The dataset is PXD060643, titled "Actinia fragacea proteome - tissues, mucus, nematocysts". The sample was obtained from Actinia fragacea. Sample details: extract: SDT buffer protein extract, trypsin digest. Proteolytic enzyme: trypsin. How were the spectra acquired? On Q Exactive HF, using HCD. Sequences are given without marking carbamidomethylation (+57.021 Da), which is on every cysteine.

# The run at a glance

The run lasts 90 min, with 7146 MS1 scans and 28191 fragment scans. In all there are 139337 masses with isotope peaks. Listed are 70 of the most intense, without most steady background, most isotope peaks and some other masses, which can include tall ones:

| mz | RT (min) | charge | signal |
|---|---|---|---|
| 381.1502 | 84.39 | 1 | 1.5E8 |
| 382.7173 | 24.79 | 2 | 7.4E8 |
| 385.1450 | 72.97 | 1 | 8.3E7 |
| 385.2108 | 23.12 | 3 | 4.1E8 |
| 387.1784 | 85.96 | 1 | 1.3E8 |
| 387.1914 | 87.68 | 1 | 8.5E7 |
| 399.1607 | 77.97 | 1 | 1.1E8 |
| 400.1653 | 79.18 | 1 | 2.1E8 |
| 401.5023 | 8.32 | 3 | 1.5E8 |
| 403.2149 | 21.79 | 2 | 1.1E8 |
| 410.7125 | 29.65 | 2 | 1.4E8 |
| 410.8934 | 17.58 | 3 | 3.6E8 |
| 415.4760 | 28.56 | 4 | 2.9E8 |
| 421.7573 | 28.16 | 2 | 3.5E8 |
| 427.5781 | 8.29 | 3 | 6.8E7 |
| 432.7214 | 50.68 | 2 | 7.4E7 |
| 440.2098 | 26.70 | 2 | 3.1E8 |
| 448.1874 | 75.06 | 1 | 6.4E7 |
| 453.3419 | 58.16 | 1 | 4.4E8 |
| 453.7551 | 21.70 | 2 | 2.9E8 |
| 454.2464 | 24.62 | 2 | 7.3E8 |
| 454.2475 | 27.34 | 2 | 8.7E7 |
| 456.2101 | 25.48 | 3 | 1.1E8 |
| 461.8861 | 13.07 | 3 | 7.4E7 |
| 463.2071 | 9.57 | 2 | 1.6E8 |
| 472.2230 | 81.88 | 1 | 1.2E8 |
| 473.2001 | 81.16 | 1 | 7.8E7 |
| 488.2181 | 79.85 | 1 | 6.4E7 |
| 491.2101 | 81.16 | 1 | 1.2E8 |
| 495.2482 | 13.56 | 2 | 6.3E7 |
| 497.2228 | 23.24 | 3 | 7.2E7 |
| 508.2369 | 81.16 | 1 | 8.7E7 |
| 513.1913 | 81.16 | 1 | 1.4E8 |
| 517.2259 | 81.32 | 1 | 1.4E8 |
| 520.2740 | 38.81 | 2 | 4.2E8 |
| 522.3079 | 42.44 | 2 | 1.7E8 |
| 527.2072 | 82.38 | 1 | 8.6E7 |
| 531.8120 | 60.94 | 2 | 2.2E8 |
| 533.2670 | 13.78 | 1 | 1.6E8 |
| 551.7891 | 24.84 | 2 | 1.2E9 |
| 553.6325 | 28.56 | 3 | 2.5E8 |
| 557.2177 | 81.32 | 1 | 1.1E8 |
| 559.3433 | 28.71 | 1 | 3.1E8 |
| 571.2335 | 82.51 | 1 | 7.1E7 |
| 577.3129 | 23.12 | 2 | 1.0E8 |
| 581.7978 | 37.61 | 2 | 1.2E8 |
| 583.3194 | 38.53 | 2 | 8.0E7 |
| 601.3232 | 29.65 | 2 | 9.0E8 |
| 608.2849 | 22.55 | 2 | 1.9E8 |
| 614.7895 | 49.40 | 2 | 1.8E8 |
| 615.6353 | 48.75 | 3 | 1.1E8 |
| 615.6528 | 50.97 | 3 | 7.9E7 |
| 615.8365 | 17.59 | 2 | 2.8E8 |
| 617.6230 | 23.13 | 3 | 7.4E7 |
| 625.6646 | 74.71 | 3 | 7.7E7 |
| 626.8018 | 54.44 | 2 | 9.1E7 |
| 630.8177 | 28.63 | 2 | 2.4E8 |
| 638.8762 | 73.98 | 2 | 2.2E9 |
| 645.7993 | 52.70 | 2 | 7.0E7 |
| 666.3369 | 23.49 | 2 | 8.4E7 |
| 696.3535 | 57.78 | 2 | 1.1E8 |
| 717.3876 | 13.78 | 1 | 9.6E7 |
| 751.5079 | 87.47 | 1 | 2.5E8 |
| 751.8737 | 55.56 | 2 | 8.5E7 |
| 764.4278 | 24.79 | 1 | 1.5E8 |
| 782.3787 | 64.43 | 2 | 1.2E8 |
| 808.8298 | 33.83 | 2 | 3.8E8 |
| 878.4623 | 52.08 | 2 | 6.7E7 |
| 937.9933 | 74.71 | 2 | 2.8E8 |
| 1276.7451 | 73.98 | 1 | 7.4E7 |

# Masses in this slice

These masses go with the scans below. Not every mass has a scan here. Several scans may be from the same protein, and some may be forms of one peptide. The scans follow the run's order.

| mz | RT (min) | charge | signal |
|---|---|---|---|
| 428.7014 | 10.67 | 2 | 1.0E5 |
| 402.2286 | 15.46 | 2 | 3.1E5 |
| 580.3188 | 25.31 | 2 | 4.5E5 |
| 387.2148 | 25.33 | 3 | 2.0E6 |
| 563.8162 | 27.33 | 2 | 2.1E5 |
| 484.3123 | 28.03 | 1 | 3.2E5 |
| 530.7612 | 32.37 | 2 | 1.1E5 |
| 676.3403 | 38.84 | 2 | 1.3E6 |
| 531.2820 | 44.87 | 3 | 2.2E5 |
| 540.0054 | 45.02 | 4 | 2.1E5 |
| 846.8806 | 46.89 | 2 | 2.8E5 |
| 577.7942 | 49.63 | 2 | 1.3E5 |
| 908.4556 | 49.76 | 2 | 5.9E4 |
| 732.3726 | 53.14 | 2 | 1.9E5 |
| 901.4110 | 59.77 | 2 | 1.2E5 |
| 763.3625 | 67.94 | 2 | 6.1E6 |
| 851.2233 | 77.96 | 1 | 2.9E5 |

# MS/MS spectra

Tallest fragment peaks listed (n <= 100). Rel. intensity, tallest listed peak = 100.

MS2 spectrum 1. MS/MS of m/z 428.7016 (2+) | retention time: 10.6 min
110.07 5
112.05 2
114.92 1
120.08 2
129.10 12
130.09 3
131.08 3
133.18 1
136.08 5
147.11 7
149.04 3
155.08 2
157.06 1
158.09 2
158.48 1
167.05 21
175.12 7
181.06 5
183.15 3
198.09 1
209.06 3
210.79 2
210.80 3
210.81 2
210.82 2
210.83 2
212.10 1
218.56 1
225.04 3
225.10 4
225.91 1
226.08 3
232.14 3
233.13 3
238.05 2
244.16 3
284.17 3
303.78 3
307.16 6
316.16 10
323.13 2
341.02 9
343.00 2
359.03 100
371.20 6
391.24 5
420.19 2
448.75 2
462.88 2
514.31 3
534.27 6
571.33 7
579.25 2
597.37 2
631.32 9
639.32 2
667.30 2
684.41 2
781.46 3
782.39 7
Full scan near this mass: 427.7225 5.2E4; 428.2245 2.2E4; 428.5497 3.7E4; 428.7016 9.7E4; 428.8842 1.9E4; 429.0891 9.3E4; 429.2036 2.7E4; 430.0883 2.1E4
Peak annotations: 129.10 y1-H2O; 316.16 y5++; 631.32 y5; 147.11 y1; 371.20 y3; 534.27 y4; 307.16 y5-H2O++; 110.07 imm H; 136.08 imm Y; 130.09 y1-NH3; 226.08 b2; 284.17 y2; 209.06 b2-NH3; 323.13 b3; 420.19 parent-NH3++; 198.09 a2
Likeliest peptide: (-17.03)-QNPYSHK (0.80)

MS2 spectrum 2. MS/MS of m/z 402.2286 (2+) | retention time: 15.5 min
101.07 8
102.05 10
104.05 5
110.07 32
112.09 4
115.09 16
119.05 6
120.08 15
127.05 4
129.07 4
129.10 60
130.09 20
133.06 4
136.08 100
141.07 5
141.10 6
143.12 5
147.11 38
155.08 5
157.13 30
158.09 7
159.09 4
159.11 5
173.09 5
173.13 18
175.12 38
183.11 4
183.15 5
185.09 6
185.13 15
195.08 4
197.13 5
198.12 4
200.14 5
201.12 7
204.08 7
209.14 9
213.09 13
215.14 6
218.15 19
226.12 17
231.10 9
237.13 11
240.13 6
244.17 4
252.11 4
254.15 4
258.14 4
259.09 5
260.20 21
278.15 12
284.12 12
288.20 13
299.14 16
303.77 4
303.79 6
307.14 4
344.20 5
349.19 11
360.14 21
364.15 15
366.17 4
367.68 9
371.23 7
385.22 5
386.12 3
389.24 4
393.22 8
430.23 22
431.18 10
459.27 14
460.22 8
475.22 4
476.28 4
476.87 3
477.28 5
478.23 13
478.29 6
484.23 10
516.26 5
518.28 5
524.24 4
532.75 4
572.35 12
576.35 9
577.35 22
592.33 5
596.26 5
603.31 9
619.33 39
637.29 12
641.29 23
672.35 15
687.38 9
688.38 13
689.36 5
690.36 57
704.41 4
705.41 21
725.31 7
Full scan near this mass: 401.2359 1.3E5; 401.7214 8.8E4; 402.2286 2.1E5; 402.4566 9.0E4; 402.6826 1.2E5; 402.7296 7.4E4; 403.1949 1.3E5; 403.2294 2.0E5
Peak annotations: 129.10 y1-H2O; 690.36 y6; 619.33 y5; 147.11 y1; 157.13 a2; 260.20 y2; 360.14 int. TEE; 130.09 y1-NH3; 672.35 y6-H2O; 185.13 b2; 431.18 int. ATEE; 102.05 imm E; 393.22 parent-H2O++; 371.23 y3-H2O; 518.28 y4; 389.24 y3
Likeliest peptide: LATEEIK (0.95)

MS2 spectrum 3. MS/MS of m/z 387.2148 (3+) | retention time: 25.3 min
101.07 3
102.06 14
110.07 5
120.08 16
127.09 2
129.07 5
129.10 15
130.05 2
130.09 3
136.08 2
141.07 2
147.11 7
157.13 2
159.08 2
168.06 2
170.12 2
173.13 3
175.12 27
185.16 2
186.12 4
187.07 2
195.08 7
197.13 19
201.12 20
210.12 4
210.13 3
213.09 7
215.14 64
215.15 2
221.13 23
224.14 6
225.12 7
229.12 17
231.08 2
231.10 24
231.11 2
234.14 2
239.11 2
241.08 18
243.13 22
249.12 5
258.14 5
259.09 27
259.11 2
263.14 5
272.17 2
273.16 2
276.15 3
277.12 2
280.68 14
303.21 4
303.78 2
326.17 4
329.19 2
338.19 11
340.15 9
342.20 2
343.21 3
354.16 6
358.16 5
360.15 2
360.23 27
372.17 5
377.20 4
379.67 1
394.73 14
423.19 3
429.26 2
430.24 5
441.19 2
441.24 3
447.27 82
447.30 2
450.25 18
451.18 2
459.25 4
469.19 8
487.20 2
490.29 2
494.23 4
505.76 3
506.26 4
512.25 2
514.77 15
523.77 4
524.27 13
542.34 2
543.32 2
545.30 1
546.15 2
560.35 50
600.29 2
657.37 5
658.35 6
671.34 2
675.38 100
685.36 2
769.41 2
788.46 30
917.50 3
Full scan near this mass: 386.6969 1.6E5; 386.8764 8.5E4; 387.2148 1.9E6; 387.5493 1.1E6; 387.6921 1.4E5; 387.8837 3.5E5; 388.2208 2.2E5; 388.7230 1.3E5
Peak annotations: 675.38 y6; 215.14 a2; 788.46 y7; 175.12 y1; 243.13 b2; 450.25 y8-H2O++; 514.77 y9-H2O++; 102.06 imm E; 394.73 y7++; 338.19 y6++; 225.12 b2-H2O; 658.35 y6-NH3; 354.16 b3-H2O; 657.37 y6-H2O; 372.17 b3; 523.77 y9++; 459.25 y8++; 917.50 y8; 101.07 imm Q; 329.19 y6-H2O++
Likeliest peptide: IEELSSQVVR (0.95)

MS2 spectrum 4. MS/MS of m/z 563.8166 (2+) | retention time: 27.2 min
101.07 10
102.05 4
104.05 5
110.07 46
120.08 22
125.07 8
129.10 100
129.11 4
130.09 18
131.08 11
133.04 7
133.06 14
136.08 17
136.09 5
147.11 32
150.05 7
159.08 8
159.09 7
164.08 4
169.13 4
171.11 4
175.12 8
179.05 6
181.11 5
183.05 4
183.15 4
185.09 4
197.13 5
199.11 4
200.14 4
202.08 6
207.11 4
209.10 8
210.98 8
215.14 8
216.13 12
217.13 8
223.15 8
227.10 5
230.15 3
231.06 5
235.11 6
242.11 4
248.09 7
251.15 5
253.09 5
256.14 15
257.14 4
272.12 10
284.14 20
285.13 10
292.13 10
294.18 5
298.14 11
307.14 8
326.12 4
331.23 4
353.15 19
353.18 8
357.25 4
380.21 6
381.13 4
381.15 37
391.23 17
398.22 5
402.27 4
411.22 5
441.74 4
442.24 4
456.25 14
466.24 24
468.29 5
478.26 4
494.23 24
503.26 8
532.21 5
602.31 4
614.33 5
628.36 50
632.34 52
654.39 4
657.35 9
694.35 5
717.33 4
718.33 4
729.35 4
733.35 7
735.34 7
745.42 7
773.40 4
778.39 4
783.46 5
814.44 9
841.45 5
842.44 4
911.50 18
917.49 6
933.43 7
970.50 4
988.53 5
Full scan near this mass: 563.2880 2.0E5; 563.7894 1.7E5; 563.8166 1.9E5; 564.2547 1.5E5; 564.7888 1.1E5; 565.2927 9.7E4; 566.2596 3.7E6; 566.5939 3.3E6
Peak annotations: 129.10 y1-H2O; 628.36 y6; 147.11 y1; 911.50 y8; 130.09 y1-NH3; 456.25 y8++; 216.13 b2; 814.44 y7; 159.09 imm W; 200.14 y2-H2O; 331.23 y3; 102.05 imm E; 402.27 y4; 199.11 b2-NH3; 778.39 b7-H2O
Likeliest peptide: SKPWPEALAK (0.99)

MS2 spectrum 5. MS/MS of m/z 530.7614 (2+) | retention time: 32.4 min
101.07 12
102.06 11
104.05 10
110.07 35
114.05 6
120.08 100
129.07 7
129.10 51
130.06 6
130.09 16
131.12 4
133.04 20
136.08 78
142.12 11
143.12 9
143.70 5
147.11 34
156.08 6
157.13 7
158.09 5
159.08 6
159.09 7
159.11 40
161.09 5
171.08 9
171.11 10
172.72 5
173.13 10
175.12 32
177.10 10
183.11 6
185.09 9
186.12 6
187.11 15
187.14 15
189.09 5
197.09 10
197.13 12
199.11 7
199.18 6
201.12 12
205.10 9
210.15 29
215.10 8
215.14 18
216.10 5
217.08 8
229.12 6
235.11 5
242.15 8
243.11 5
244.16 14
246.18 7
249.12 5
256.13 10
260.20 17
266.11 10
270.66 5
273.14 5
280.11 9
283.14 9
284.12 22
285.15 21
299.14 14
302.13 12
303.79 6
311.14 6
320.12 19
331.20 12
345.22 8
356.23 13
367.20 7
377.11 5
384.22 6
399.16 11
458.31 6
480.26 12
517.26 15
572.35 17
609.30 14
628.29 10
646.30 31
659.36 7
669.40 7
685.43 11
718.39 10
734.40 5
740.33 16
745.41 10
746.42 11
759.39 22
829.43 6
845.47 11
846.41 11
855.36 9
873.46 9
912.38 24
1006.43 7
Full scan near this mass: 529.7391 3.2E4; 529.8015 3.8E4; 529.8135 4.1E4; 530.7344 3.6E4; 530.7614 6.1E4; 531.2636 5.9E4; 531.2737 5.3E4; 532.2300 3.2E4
Peak annotations: 129.10 y1-H2O; 147.11 y1; 646.30 y6; 759.39 y7; 284.12 b3-H2O; 130.09 y1-NH3; 187.11 a2; 517.26 y5; 244.16 y2; 302.13 b3; 331.20 y3; 102.06 imm E; 846.41 y8; 197.09 b2-H2O; 628.29 y6-H2O; 215.10 b2; 114.05 b1
Likeliest peptide: (+42.01)-ATSIEADSPK (0.99)

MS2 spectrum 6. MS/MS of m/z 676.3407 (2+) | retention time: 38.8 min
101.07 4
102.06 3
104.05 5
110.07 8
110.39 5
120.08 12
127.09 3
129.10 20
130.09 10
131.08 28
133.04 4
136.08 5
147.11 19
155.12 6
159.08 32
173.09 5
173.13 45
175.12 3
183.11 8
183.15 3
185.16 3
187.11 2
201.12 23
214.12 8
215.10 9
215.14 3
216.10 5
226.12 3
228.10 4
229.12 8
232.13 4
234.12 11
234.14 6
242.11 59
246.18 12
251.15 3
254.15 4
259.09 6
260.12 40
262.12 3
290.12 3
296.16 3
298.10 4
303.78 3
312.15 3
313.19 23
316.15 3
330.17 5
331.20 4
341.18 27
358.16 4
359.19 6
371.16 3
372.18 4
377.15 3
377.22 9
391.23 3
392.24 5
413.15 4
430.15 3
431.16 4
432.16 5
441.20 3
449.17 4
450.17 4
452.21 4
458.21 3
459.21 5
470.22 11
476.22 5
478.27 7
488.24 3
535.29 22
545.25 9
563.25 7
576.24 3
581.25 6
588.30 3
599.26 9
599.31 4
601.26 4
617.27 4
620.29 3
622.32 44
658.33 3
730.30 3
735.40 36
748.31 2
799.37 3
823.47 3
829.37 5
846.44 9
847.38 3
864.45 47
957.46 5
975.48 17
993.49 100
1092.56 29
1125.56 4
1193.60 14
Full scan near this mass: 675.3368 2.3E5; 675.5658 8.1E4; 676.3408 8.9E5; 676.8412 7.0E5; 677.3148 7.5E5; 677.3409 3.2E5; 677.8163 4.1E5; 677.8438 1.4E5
Peak annotations: 993.49 y9; 242.11 b3-H2O; 864.45 y8; 173.13 int. TV-CO; 622.32 y6; 260.12 b3; 735.40 y7; 159.08 b2; 1092.56 y10; 131.08 a2; 341.18 b4-H2O; 201.12 int. TV; 535.29 y5; 129.10 y1-H2O; 147.11 y1; 1193.60 y11; 246.18 y2; 470.22 b5-H2O; 130.09 y1-NH3; 599.26 b6-H2O; 377.22 y3; 846.44 y8-H2O; 183.11 int. TV-H2O; 229.12 int. VE; 478.27 y4; 359.19 b4; 259.09 int. EE; 330.17 int. TVE; 104.05 imm M; 173.09 int. AT; 459.21 int. TVEE; 331.20 a4; 358.16 int. VEE; 617.27 b6; 232.13 a3; 372.18 int. EEL; 312.15 int. TVE-H2O; 377.15 int. SGTM; 102.06 imm E; 488.24 b5; 290.12 int. GTM; 588.30 y11-H2O++
Likeliest peptide: SATVEELSGTMVK (0.99)

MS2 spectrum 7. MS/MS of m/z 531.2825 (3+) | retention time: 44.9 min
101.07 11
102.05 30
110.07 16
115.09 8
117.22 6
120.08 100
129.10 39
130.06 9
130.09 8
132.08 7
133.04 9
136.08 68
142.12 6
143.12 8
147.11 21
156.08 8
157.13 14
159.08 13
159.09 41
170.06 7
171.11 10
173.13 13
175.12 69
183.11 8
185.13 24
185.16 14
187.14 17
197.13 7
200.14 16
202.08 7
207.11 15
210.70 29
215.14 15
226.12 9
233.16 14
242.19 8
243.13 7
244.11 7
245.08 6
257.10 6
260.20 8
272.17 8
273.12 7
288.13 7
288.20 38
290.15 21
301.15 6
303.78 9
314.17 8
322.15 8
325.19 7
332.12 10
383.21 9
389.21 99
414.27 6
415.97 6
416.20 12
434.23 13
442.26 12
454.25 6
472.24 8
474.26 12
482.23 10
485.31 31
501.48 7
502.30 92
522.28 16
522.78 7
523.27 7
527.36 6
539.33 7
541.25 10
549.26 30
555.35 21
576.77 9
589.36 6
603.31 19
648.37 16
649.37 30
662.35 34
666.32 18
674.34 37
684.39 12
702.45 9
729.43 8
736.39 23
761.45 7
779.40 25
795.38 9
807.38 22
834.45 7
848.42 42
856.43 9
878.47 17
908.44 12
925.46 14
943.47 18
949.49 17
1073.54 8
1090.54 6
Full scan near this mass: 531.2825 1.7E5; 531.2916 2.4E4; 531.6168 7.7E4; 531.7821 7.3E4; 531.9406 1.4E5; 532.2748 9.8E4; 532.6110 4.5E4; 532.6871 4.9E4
Peak annotations: 120.08 imm F; 389.21 y3; 502.30 y4; 175.12 y1; 102.05 imm E; 649.37 y5; 736.39 y6; 555.35 b5; 290.15 y2; 943.47 b9; 925.46 b9-H2O; 908.44 y8; 442.26 b4; 684.39 b6; 856.43 b8; 472.24 b9++; 314.17 int. LAE; 242.19 b2; 325.19 y5++; 273.12 y2-NH3; 1090.54 b10; 527.36 a5; 414.27 a4
Likeliest peptide: KLAEIEGDSFIVDR (0.99)

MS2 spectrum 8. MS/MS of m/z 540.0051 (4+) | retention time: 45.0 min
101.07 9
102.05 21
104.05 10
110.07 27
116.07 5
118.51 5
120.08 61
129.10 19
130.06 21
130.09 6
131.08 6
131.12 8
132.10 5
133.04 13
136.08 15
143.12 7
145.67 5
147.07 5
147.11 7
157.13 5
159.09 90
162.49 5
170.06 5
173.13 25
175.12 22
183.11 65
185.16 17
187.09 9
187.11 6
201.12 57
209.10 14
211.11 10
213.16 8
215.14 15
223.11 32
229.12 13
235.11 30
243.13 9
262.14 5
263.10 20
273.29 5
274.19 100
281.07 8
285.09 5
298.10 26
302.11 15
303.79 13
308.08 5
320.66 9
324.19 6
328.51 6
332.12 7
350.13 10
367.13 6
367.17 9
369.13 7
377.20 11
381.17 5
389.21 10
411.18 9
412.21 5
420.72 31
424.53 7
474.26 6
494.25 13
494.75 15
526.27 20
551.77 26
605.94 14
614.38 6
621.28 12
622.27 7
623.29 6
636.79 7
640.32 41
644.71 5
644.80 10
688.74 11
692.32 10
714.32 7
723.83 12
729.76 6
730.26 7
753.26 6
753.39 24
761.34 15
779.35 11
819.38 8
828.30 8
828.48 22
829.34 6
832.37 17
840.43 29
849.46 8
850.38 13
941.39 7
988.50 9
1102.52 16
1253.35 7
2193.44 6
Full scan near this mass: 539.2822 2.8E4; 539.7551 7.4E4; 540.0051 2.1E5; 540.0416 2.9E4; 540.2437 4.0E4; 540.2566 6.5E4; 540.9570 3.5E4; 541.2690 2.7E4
Peak annotations: 274.19 y2; 159.09 imm W; 120.08 imm F; 201.12 a2; 640.32 y5; 420.72 y7++; 235.11 int. FS; 840.43 y7; 110.07 imm H; 298.10 int. CH; 551.77 y9++; 753.39 y6; 175.12 y1; 102.05 a1; 263.10 int. DF; 526.27 y4; 185.16 int. VI-CO; 1102.52 y9; 494.75 y8++ 13C; 302.11 int. WD; 209.10 int. HA; 494.25 y8++; 229.12 b2; 133.04 imm C(cam); 850.38 b8-H2O; 723.83 y12++; 621.28 b5-H2O; 779.35 b7-H2O; 377.20 y6++; 350.13 int. DFS; 389.21 y3; 692.32 b6-H2O; 211.11 b2-H2O; 644.80 y10++; 367.17 int. HASA; 320.66 y5++; 411.18 int. ICH; 213.16 int. VI; 819.38 y14-NH3++; 369.13 int. CHA; 332.12 int. DFS-H2O; 623.29 y5-NH3; 324.19 b3-H2O; 367.13 int. NHD; 412.21 y7-NH3++
Likeliest peptide: EVICHASAWDFSINHDVR with an M+1 precursor (0.99)

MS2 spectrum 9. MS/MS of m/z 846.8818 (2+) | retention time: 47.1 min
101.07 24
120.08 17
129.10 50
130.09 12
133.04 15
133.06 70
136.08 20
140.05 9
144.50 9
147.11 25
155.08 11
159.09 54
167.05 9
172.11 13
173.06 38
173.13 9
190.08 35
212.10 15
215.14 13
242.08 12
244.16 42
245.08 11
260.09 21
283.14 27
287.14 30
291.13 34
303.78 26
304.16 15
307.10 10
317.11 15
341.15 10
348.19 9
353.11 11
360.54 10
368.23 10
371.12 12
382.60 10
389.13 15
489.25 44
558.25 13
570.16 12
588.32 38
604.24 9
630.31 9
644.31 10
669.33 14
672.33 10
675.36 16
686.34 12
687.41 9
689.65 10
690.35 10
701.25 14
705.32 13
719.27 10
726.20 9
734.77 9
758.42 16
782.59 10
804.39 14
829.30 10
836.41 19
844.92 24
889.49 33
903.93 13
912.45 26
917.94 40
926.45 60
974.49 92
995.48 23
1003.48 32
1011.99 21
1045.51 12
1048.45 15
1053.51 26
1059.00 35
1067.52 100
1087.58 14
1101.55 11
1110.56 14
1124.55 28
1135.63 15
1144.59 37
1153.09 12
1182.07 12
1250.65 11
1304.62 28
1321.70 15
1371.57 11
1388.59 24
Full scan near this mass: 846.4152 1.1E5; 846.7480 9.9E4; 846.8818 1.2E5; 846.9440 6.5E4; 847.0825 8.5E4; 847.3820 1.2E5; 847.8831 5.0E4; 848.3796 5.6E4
Peak annotations: 974.49 y10; 129.10 y1-H2O; 489.25 y5; 244.16 y2; 588.32 y6; 1144.59 y12; 1304.62 y13; 147.11 y1; 260.09 b3; 758.42 y8; 389.13 b4; 133.04 imm C(cam); 701.25 b7-H2O; 1087.58 y11; 242.08 b3-H2O; 130.09 y1-NH3; 371.12 b4-H2O; 644.31 y13-NH3++; 719.27 b7
Likeliest peptide: GSDECGIESGIVGGMPK (0.99)

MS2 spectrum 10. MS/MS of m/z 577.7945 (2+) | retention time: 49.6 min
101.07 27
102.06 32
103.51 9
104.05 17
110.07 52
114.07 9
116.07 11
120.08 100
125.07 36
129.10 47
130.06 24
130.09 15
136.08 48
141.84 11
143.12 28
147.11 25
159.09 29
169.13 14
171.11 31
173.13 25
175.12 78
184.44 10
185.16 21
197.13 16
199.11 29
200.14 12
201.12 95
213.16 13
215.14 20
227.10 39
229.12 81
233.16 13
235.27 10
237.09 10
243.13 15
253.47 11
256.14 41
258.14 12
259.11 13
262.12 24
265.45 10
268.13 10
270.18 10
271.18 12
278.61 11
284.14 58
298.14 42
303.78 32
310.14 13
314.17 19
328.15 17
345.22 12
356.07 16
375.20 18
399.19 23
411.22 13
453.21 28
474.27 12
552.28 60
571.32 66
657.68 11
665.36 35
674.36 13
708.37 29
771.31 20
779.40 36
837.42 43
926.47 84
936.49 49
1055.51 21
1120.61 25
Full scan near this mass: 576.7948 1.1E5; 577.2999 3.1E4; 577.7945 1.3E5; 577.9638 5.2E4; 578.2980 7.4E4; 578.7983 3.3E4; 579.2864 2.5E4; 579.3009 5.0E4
Peak annotations: 120.08 imm F; 201.12 a2; 926.47 y7; 229.12 b2; 175.12 y1; 552.28 y4; 136.08 imm Y; 779.40 y6; 665.36 y5; 102.06 imm E; 453.21 y3; 1055.51 y8; 375.20 int. FNL; 474.27 int. FNLV; 268.13 y4-NH3++
Likeliest peptide: VEFNLVYDR (0.99)

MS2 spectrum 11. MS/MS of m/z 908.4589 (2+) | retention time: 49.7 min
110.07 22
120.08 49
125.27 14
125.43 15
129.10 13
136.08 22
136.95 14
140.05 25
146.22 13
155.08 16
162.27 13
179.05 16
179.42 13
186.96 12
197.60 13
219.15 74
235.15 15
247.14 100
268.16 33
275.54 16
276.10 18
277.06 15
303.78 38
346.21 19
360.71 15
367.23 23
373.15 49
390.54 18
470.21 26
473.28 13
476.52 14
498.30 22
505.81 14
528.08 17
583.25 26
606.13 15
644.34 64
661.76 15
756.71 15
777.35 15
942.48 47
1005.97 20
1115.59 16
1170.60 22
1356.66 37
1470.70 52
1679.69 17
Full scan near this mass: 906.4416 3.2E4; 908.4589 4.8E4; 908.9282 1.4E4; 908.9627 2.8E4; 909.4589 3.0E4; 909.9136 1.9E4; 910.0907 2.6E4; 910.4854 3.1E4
Peak annotations: no ion series assigned
Likeliest peptide: no confident match

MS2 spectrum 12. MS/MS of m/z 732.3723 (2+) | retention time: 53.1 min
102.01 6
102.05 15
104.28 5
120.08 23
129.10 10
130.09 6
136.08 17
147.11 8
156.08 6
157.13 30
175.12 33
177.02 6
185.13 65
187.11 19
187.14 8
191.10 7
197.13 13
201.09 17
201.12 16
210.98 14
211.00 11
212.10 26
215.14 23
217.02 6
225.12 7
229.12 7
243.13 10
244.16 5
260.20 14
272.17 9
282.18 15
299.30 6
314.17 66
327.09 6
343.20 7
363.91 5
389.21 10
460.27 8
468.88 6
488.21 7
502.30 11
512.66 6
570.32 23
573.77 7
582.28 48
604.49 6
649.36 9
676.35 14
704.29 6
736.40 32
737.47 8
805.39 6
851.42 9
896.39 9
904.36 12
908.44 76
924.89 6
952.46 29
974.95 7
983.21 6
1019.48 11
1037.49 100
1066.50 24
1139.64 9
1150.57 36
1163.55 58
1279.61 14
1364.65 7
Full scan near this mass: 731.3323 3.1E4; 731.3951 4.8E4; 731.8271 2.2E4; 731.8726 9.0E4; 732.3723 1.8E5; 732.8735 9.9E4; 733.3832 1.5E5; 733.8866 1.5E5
Relative to scan 7, the neutral mass is about 128.10 Da lighter. Shared peaks include scan 7's y1, y3, y4, y5, y6 and y8. Shifted by that mass: that scan's b4 to 314.17 (b3 here).
Peak annotations: 1037.49 y9; 908.44 y8; 314.17 b3; 185.13 b2; 1150.57 y10; 175.12 y1; 736.40 y6; 157.13 a2; 215.14 int. EI-CO; 120.08 imm F; 201.09 int. AE; 102.05 imm E; 1279.61 y11; 1019.48 y9-H2O; 502.30 y4; 243.13 int. EI; 389.21 y3; 649.36 y5; 851.42 y7; 225.12 int. EI-H2O
Likeliest peptide: LAEIEGDSFIVDR (0.99)

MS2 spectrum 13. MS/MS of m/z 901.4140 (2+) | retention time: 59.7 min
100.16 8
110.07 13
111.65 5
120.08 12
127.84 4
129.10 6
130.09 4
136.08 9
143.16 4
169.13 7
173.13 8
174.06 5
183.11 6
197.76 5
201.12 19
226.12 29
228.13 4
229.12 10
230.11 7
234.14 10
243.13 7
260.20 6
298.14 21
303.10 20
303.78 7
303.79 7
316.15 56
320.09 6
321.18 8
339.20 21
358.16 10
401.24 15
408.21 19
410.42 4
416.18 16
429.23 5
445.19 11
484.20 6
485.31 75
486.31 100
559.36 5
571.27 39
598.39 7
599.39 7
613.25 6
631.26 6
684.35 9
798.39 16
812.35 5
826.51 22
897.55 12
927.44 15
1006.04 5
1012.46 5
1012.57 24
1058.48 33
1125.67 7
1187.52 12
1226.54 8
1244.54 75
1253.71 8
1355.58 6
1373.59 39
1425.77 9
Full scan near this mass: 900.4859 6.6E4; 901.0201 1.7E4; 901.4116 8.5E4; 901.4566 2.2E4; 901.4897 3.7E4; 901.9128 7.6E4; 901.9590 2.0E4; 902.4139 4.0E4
Peak annotations: 1244.54 y11; 316.15 b3; 571.27 y5; 1373.59 y12; 1058.48 y9; 298.14 b3-H2O; 201.12 b2; 408.21 y4; 798.39 y7; 401.24 a4; 927.44 y8; 1187.52 y10; 445.19 int. SDLE; 229.12 int. DL; 358.16 int. DLE; 234.14 y2; 684.35 y6; 136.08 imm Y; 173.13 a2; 321.18 y3; 1226.54 y11-H2O; 243.13 int. LE; 183.11 b2-H2O; 1355.58 y12-H2O; 129.10 y1-H2O; 429.23 b4; 130.09 y1-NH3; 228.13 int. NI
Likeliest peptide: LSDLEGEMENIYSSSK (0.99)

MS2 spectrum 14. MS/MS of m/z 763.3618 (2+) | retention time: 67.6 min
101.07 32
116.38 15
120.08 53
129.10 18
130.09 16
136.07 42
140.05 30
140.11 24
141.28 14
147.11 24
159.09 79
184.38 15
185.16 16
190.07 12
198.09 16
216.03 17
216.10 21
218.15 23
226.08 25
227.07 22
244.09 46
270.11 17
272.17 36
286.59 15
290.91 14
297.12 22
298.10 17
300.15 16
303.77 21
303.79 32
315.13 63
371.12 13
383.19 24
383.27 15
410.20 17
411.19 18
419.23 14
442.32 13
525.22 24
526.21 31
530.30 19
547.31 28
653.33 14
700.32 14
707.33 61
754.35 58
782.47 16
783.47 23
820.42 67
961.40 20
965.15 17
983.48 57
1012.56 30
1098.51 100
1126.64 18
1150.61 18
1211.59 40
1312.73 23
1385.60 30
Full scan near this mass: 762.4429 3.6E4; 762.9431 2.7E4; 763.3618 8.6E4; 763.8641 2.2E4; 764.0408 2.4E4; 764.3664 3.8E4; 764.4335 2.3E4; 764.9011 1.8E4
Peak annotations: no ion series assigned
Likeliest peptide: unassigned

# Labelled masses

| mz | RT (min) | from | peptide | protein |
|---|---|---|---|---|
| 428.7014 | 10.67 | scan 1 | (-17.03)-QNPYSHK (uncertain) | Phosphotriesterase-related protein-like (A0A6P8H7Q8), if the peptide is right |
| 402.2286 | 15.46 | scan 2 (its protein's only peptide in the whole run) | LATEEIK | Uncharacterized protein LOC116292746 (A0A6P8HJE3) (rests on one peptide) |
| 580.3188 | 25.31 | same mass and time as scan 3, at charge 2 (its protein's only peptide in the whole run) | IEELSSQVVR | Uncharacterized protein LOC116291823 (A0A6P8HQK2) (rests on one peptide) |
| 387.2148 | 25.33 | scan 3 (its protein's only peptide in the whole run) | IEELSSQVVR | Uncharacterized protein LOC116291823 (A0A6P8HQK2) (rests on one peptide) |
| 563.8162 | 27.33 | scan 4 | SKPWPEALAK | Angiotensin-converting enzyme (A0A6P8IMP8) |
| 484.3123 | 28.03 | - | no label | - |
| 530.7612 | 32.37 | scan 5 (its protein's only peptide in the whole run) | (+42.01)-ATSIEADSPK | Calmodulin-A-like (A0A6P8IK73) (rests on one peptide) |
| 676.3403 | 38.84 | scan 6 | SATVEELSGTMVK | Phosphotriesterase-related protein-like (A0A6P8H7Q8) |
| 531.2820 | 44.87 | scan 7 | KLAEIEGDSFIVDR | coproporphyrinogen oxidase (A0A6P8HGW6) |
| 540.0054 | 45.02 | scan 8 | EVICHASAWDFSINHDVR with an M+1 precursor | Angiotensin-converting enzyme (A0A6P8IMP8) |
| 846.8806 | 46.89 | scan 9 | GSDECGIESGIVGGMPK | Cathepsin B-like (A0A6P8HVF3) |
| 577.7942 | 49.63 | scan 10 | VEFNLVYDR | coproporphyrinogen oxidase (A0A6P8HGW6) |
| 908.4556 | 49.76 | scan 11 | no label | - |
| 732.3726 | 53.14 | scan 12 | LAEIEGDSFIVDR | coproporphyrinogen oxidase (A0A6P8HGW6) |
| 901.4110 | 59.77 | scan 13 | LSDLEGEMENIYSSSK | Angiotensin-converting enzyme (A0A6P8IMP8) |
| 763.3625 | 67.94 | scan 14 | no label | - |
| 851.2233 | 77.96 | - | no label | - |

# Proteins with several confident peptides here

- Scans 4, 8 and 13: 3 peptides of Angiotensin-converting enzyme (LOC116302489, A0A6P8IMP8, Actinia tenebrosa). These scans cover residues 146-161, 357-374 and 579-588 of its 660 residues.
- Scans 7, 10 and 12: 3 peptides of coproporphyrinogen oxidase (LOC116291989, A0A6P8HGW6, Actinia tenebrosa). These scans cover residues 86-99 and 310-318 of its 371 residues.